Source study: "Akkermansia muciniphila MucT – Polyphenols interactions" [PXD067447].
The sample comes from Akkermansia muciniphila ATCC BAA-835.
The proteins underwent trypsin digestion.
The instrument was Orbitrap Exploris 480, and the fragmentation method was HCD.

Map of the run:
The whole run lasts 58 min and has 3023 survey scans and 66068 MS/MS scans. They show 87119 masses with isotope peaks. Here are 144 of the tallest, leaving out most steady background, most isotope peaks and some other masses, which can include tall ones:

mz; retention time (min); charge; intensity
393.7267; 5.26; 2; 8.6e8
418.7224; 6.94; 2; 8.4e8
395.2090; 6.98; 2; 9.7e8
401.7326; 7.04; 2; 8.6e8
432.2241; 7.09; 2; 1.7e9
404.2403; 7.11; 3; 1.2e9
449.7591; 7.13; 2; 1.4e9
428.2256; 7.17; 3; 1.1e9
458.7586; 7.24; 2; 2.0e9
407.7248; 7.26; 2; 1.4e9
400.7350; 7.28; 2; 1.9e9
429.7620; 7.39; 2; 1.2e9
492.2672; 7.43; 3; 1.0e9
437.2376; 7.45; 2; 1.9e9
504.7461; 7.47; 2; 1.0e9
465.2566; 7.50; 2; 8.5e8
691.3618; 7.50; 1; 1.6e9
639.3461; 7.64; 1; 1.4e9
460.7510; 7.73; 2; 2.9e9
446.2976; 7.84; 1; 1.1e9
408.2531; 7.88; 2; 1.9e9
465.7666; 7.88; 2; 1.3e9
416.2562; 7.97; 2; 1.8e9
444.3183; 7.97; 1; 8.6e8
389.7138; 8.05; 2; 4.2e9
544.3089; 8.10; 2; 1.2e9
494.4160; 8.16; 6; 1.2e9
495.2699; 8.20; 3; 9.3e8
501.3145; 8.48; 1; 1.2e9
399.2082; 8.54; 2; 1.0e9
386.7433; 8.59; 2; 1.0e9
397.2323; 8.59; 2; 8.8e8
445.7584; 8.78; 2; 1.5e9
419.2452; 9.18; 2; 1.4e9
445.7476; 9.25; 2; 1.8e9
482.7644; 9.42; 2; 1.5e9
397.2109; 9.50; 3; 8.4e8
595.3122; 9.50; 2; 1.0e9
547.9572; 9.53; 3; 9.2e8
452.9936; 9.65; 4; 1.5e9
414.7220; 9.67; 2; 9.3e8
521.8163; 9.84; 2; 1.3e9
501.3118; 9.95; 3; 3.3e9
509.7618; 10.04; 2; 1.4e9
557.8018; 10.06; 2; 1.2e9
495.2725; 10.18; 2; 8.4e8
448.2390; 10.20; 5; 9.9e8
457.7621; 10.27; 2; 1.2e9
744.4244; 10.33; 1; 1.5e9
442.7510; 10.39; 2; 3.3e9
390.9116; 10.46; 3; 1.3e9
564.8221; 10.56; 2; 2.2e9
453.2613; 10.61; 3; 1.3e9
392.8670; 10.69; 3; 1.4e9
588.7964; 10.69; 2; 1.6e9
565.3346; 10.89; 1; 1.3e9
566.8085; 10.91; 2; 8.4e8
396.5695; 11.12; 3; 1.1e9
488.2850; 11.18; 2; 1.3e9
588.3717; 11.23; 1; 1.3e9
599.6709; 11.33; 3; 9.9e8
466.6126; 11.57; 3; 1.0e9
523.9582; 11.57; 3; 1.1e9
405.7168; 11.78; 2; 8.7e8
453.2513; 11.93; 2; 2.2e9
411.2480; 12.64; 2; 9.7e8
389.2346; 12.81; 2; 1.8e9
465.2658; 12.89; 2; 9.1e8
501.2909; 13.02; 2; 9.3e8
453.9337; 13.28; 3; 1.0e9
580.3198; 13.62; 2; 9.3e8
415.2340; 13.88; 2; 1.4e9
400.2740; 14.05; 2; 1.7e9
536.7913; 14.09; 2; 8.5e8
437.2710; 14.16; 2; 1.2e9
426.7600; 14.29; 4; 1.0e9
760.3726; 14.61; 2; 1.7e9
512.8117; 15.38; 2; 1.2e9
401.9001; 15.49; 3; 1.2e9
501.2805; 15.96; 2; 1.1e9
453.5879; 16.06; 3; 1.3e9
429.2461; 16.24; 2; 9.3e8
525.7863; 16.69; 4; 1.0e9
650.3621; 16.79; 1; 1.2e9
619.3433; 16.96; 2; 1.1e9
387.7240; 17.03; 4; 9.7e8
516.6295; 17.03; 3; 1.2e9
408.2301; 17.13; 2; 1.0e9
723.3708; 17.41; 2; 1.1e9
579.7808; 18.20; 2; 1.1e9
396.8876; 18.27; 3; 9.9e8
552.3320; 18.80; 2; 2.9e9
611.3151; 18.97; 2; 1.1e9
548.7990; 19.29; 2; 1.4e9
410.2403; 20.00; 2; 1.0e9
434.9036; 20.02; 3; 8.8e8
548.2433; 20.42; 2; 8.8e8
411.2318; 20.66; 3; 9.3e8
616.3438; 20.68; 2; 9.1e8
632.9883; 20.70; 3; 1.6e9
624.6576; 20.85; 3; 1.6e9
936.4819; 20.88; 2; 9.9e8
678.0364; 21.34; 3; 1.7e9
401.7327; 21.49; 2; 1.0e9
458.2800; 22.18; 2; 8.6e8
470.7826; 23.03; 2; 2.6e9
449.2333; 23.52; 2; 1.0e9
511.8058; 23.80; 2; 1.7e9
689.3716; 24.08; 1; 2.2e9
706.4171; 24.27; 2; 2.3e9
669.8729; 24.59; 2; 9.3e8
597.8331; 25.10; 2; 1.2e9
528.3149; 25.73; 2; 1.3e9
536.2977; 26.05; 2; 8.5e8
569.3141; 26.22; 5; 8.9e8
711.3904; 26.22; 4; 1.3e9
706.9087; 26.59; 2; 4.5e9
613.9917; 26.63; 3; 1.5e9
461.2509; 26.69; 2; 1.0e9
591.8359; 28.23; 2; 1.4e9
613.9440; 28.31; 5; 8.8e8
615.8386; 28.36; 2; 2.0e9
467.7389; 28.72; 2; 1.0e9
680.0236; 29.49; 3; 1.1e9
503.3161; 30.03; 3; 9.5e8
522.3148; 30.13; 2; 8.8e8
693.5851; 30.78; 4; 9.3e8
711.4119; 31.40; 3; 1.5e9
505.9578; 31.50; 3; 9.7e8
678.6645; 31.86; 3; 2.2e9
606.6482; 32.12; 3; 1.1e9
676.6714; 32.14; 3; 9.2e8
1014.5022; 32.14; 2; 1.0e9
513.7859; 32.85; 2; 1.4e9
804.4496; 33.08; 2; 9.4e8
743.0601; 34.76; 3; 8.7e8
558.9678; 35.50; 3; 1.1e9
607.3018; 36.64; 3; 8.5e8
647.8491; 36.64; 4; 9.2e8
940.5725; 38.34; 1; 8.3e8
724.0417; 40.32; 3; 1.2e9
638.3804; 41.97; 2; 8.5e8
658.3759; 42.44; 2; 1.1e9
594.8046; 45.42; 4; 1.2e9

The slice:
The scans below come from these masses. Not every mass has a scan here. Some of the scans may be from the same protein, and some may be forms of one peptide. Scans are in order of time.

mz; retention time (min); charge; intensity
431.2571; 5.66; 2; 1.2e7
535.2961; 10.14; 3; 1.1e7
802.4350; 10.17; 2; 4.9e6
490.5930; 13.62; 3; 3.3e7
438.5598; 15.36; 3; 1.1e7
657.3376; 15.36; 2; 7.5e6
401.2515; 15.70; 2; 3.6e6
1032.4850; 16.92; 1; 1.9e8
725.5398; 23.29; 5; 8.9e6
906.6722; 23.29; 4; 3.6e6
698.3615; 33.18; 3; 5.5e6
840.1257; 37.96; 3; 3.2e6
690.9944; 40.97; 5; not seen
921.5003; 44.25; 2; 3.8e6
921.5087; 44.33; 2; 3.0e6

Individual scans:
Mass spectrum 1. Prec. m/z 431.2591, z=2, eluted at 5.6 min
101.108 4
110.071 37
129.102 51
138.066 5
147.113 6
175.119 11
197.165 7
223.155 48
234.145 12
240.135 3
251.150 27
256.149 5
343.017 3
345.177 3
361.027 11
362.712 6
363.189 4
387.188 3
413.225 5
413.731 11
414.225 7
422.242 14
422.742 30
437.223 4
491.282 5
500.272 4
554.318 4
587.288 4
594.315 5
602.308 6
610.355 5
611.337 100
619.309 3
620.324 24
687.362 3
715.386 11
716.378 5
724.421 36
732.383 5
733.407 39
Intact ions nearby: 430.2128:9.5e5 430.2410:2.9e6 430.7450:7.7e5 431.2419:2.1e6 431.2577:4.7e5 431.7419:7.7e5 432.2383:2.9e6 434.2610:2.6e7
Matched peaks: 101.108 a1; 129.102 y1-H2O; 147.113 y1; 234.145 y2; 345.177 y3-H2O; 363.189 y3; 387.188 internal EKE; 422.742 p-NH3(2+); 491.282 y4; 500.272 internal IEKE; 602.308 y5-H2O; 610.355 b5-H2O; 611.337 b5-NH3; 620.324 y5; 716.378 y6-NH3; 733.407 y6
Potential peptides: {"KIEKESK": "good"}
Source protein: HNH Cas9-type domain-containing protein (Amuc_2010, B2UP49)

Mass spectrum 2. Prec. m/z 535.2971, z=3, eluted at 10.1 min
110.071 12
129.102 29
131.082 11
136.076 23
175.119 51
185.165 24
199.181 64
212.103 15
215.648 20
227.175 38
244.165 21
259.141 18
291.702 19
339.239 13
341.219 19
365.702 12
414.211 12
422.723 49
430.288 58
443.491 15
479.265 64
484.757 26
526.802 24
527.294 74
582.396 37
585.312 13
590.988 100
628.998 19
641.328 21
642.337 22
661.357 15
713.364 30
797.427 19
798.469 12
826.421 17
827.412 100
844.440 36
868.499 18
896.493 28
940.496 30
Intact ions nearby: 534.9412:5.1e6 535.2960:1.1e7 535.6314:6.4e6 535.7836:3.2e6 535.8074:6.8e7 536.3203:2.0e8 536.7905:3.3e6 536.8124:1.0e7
Matched peaks: 129.102 b2(2+); 136.076 imm Y; 244.165 y2; 291.702 y5(2+); 582.396 y5; 798.469 y7
Potential peptides: {"KKEADYADTPLKPK": "good"}
Source protein: HNH Cas9-type domain-containing protein (Amuc_2010, B2UP49)
Probably co-isolated: ILNANDRVR/2 at m/z 535.81, with 175.119 y1; 227.175 b2; 341.219 b3; 430.288 y3; 641.328 b6; 797.427 b7; 844.440 y7; 896.493 b8

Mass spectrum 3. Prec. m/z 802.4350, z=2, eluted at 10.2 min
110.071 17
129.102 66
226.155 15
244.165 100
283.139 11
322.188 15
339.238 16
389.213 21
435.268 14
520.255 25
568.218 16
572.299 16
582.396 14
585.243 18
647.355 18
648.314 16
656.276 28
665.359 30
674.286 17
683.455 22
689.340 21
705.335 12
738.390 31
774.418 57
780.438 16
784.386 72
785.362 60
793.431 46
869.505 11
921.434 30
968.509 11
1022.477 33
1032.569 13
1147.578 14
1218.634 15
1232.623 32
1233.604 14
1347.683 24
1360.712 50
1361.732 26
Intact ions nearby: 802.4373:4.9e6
Matched peaks: 129.102 y1-H2O; 226.155 y2-H2O; 244.165 y2; 339.238 internal PLK; 572.299 b5; 582.396 y5; 683.455 y6; 738.390 y13(2+); 793.431 p-H2O(2+); 869.505 y8; 921.434 b8; 1022.477 b9; 1032.569 y9; 1147.578 y10; 1218.634 y11; 1232.623 b11; 1347.683 y12; 1360.712 b12
Potential peptides: {"KKEADYADTPLKPK": "good"}
Source protein: HNH Cas9-type domain-containing protein (Amuc_2010, B2UP49)

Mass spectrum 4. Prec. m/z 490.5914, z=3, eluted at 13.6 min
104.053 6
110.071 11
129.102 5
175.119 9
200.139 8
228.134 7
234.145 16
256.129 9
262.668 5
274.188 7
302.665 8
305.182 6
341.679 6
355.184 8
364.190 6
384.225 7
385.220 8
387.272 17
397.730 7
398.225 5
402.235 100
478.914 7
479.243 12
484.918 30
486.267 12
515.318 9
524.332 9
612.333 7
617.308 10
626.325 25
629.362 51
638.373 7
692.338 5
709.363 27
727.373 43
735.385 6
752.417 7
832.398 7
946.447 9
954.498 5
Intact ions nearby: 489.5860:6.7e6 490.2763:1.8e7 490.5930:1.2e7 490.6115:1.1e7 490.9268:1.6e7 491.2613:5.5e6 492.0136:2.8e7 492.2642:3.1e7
Matched peaks: 104.053 imm M; 110.071 imm H; 175.119 y1; 262.668 y4(2+); 274.188 y2; 385.220 b3; 387.272 y3; 484.918 p-NH3(3+); 486.267 b4; 524.332 y4; 617.308 b5; 638.373 y5; 735.385 y6-NH3; 752.417 y6; 832.398 b7; 946.447 b8
Potential peptides: {"RLDTMTNNHLVR": "firm"}
Source protein: HNH Cas9-type domain-containing protein (Amuc_2010, B2UP49)

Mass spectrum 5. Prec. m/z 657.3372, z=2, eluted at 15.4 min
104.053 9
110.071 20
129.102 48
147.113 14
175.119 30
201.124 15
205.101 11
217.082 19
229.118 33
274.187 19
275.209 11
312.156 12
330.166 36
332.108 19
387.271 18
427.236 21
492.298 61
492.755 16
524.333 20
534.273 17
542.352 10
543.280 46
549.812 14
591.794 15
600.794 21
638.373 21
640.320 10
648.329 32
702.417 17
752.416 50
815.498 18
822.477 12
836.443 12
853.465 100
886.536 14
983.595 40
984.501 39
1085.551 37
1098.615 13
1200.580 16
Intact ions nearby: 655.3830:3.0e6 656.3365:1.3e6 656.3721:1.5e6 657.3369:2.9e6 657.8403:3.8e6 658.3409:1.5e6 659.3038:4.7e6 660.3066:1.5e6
Compared with scan 4, the neutral mass is about 156.09 Da lighter. The peaks in common include that scan's y1, y2, y3, y4, y5 and y6. Moved by the same mass: scan 4's b4 to 330.166 (b3 here).
Matched peaks: 104.053 imm M; 110.071 imm H; 175.119 y1; 201.124 a2; 217.082 internal DT; 229.118 b2; 274.187 y2; 312.156 b3-H2O; 330.166 b3; 387.271 y3; 427.236 y7(2+); 492.755 y8(2+); 524.333 y4; 534.273 y9-H2O(2+); 543.280 y9(2+); 591.794 y10-H2O(2+); 600.794 y10(2+); 638.373 y5; 648.329 p-H2O(2+); 752.416 y6; 836.443 y7-NH3; 853.465 y7; 984.501 y8; 1085.551 y9; 1200.580 y10
Potential peptides: {"LDTMTNNHLVR": "firm"}
Source protein: HNH Cas9-type domain-containing protein (Amuc_2010, B2UP49)

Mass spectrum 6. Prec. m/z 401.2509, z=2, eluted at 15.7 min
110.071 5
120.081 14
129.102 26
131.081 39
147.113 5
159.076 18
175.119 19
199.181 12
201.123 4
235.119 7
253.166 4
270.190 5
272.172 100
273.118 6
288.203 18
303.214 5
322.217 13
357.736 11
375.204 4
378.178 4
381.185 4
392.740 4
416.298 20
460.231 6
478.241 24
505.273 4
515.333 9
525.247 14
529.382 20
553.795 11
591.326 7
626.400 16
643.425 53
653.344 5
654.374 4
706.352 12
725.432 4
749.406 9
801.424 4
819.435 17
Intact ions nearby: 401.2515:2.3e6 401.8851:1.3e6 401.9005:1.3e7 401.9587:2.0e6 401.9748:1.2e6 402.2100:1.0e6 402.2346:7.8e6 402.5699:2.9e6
Matched peaks: 129.102 y1-H2O; 131.081 a2; 147.113 y1; 159.076 b2; 273.118 b3; 303.214 y2; 322.217 y5(2+); 357.736 y6(2+); 392.740 p-NH3(2+); 416.298 y3; 529.382 y4; 626.400 y5-NH3; 643.425 y5
Potential peptides: {"SANLIRK": "firm"}
Source protein: HNH Cas9-type domain-containing protein (Amuc_2010, B2UP49)

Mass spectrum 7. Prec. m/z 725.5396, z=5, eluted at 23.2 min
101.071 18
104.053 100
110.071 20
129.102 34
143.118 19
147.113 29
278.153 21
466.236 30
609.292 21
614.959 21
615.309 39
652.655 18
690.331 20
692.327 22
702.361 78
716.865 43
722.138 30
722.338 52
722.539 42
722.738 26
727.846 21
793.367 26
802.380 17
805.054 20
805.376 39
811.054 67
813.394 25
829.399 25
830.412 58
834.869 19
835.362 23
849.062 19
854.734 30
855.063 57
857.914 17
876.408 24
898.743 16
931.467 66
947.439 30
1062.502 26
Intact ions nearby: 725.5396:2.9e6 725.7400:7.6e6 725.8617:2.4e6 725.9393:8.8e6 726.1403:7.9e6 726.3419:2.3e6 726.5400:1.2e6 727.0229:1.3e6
Matched peaks: 101.071 imm Q; 104.053 imm M; 110.071 imm H; 129.102 y1-H2O; 143.118 a2; 147.113 y1; 278.153 y2; 466.236 y8(2+); 614.959 b16(3+); 652.655 b17(3+); 692.327 b12(2+); 702.361 y6; 722.138 p-NH3(5+); 722.338 p-NH3(5+) isotope; 722.539 p-NH3(5+) 2nd isotope; 722.738 p-NH3(5+) 3rd isotope; 727.846 b13(2+); 793.367 b14(2+); 811.054 b22(3+); 813.394 y7-NH3; 830.412 y7; 834.869 y15(2+); 854.734 b23(3+); 855.063 b23(3+) isotope; 931.467 y8; 1062.502 y9
Potential peptides: {"GLSHKHQSQNHEAMKEIGMTEGMMTQSSHLMK": "good"}
Source protein: HNH Cas9-type domain-containing protein (Amuc_2010, B2UP49)

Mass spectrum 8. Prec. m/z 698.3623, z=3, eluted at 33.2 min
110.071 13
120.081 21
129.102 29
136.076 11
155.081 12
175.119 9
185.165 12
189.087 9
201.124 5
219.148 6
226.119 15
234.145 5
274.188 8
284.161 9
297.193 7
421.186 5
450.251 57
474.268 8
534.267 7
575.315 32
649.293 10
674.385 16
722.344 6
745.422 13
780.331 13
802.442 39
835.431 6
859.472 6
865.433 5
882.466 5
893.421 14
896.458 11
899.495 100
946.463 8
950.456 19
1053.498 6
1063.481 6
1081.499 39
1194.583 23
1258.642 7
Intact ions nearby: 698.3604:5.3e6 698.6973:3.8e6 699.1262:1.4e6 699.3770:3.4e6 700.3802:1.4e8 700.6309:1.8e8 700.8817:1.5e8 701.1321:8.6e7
Matched peaks: 110.071 imm H; 155.081 internal PG; 175.119 y1; 189.087 b2; 201.124 internal SL; 226.119 internal PGA; 274.188 y2; 284.161 b3-H2O; 421.186 internal PDAH; 450.251 y9(2+); 474.268 y4; 534.267 internal PDAHI; 575.315 y5; 649.293 internal PDAHID; 674.385 y6; 722.344 b7; 745.422 y7; 802.442 y8; 835.431 b8; 882.466 y9-NH3; 896.458 y17(2+); 899.495 y9; 950.456 b9; 1053.498 a10; 1063.481 b10-H2O; 1081.499 b10; 1194.583 b11; 1258.642 y12
Potential peptides: {"TSLPDAHIDMIPGAVTAEVR": "firm"}
Source protein: HNH Cas9-type domain-containing protein (Amuc_2010, B2UP49)

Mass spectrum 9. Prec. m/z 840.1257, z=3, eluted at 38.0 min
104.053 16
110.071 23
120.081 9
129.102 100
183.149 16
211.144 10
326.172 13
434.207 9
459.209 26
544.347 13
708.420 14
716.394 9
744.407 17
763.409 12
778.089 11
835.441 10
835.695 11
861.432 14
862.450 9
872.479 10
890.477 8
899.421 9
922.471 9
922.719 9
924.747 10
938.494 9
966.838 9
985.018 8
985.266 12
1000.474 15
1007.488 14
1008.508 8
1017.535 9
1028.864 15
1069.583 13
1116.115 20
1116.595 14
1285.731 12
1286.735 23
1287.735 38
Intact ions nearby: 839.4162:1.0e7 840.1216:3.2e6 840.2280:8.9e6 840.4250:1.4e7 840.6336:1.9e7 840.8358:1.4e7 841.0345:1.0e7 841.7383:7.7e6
Matched peaks: 129.102 y1-H2O; 744.407 y20(3+); 778.089 y21(3+); 872.479 y16(2+); 1116.115 y20(2+)
Potential peptides: {"SVTPNYLLNLLKSRGESGEALEK": "tentative"}
Source protein: HNH Cas9-type domain-containing protein (Amuc_2010, B2UP49), if the peptide is right

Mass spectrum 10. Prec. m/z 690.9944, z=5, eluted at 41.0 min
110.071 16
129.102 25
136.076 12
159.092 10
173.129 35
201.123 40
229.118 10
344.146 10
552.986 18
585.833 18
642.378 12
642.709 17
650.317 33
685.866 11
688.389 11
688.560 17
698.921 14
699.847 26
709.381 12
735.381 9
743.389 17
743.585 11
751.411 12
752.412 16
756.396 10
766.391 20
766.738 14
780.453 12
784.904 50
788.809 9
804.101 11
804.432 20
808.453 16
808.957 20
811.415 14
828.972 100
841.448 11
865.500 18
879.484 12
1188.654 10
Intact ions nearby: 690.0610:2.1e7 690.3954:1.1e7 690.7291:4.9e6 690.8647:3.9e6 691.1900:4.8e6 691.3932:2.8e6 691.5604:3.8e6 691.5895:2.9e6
Matched peaks: 110.071 imm H; 136.076 imm Y; 173.129 a2; 201.123 b2; 229.118 internal LD; 552.986 y14(3+); 585.833 y10(2+); 642.378 y11(2+); 650.317 b12(2+); 698.921 y12(2+); 699.847 b13(2+); 756.396 b14(2+); 780.453 y13(2+); 784.904 b15(2+); 828.972 y14(2+); 841.448 b16(2+); 865.500 y7
Potential peptides: {"SLTHLHHALDACVLGLIPYIIPAHHNGLLRR": "good"}
Source protein: HNH Cas9-type domain-containing protein (Amuc_2010, B2UP49)

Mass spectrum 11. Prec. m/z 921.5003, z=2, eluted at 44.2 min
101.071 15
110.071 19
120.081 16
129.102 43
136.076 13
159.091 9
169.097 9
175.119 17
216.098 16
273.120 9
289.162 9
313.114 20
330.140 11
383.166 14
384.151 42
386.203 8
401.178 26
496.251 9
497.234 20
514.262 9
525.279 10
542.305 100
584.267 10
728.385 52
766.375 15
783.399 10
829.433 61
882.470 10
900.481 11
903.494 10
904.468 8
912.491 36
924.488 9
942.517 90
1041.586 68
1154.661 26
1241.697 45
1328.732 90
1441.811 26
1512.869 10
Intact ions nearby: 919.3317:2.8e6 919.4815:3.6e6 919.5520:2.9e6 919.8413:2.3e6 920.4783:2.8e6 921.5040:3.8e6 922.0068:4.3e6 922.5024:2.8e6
Matched peaks: 101.071 a1; 159.091 imm W; 175.119 y1; 216.098 b2; 273.120 internal SNA; 289.162 y2; 313.114 b3-NH3; 330.140 b3; 383.166 b4-H2O; 384.151 b4-NH3; 386.203 internal SNAL; 401.178 b4; 496.251 b5-H2O; 497.234 b5-NH3; 514.262 b5; 525.279 y5-NH3; 542.305 y5; 584.267 b6-NH3; 728.385 y6; 783.399 b8-H2O; 829.433 y7; 882.470 b9-H2O; 900.481 b9; 912.491 p-H2O(2+); 942.517 y8; 1041.586 y9; 1154.661 y10; 1241.697 y11; 1328.732 y12; 1441.811 y13
Potential peptides: {"QSNALSSLVLTWPGVNR": "firm"}
Source protein: HNH Cas9-type domain-containing protein (Amuc_2010, B2UP49)

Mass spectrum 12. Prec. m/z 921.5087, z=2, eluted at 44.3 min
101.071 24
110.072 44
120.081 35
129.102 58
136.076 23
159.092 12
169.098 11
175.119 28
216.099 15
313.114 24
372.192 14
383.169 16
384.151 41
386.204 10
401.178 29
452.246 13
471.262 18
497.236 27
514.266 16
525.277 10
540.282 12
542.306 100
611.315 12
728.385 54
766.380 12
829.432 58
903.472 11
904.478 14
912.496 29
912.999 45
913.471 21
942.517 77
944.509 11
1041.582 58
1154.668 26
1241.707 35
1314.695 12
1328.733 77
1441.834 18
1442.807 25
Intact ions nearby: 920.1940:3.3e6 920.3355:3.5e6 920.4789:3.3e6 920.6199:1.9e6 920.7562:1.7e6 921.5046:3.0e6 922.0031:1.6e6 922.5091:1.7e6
Same precursor as scan 11 and at about the same time. Shared peaks include that scan's y5, y6, y7, y8, y9, y10, y11 and y12.
Matched peaks: 101.071 a1; 159.092 imm W; 175.119 y1; 216.099 b2; 313.114 b3-NH3; 383.169 b4-H2O; 384.151 b4-NH3; 386.204 internal SNAL; 401.178 b4; 497.236 b5-NH3; 514.266 b5; 525.277 y5-NH3; 542.306 y5; 728.385 y6; 829.432 y7; 912.496 p-H2O(2+); 912.999 p-H2O(2+) isotope; 942.517 y8; 1041.582 y9; 1154.668 y10; 1241.707 y11; 1328.733 y12
Potential peptides: {"QSNALSSLVLTWPGVNR": "good"}
Source protein: HNH Cas9-type domain-containing protein (Amuc_2010, B2UP49)

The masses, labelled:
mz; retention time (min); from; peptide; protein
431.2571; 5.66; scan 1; KIEKESK; HNH Cas9-type domain-containing protein (B2UP49)
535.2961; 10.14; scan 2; KKEADYADTPLKPK; HNH Cas9-type domain-containing protein (B2UP49)
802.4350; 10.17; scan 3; KKEADYADTPLKPK; HNH Cas9-type domain-containing protein (B2UP49)
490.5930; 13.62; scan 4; RLDTMTNNHLVR; HNH Cas9-type domain-containing protein (B2UP49)
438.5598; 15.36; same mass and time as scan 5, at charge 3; LDTMTNNHLVR; HNH Cas9-type domain-containing protein (B2UP49)
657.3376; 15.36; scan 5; LDTMTNNHLVR; HNH Cas9-type domain-containing protein (B2UP49)
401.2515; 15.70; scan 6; SANLIRK; HNH Cas9-type domain-containing protein (B2UP49)
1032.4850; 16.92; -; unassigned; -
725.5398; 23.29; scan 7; GLSHKHQSQNHEAMKEIGMTEGMMTQSSHLMK; HNH Cas9-type domain-containing protein (B2UP49)
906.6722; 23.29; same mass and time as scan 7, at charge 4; GLSHKHQSQNHEAMKEIGMTEGMMTQSSHLMK; HNH Cas9-type domain-containing protein (B2UP49)
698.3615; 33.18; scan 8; TSLPDAHIDMIPGAVTAEVR; HNH Cas9-type domain-containing protein (B2UP49)
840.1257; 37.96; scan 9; SVTPNYLLNLLKSRGESGEALEK (uncertain); HNH Cas9-type domain-containing protein (B2UP49), if the peptide is right
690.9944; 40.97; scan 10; SLTHLHHALDACVLGLIPYIIPAHHNGLLRR; HNH Cas9-type domain-containing protein (B2UP49)
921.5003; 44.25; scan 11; QSNALSSLVLTWPGVNR; HNH Cas9-type domain-containing protein (B2UP49)
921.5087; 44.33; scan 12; QSNALSSLVLTWPGVNR; HNH Cas9-type domain-containing protein (B2UP49)

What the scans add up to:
- Scans 1, 2, 3, 4, 5, 6, 7, 8, 10, 11 and 12: 9 peptides of HNH Cas9-type domain-containing protein (Amuc_2010, B2UP49). These scans cover residues 443-463, 528-539, 614-620, 658-674, 738-769, 777-796 and 827-857 of its 1101 residues. Scan 9 may belong here too.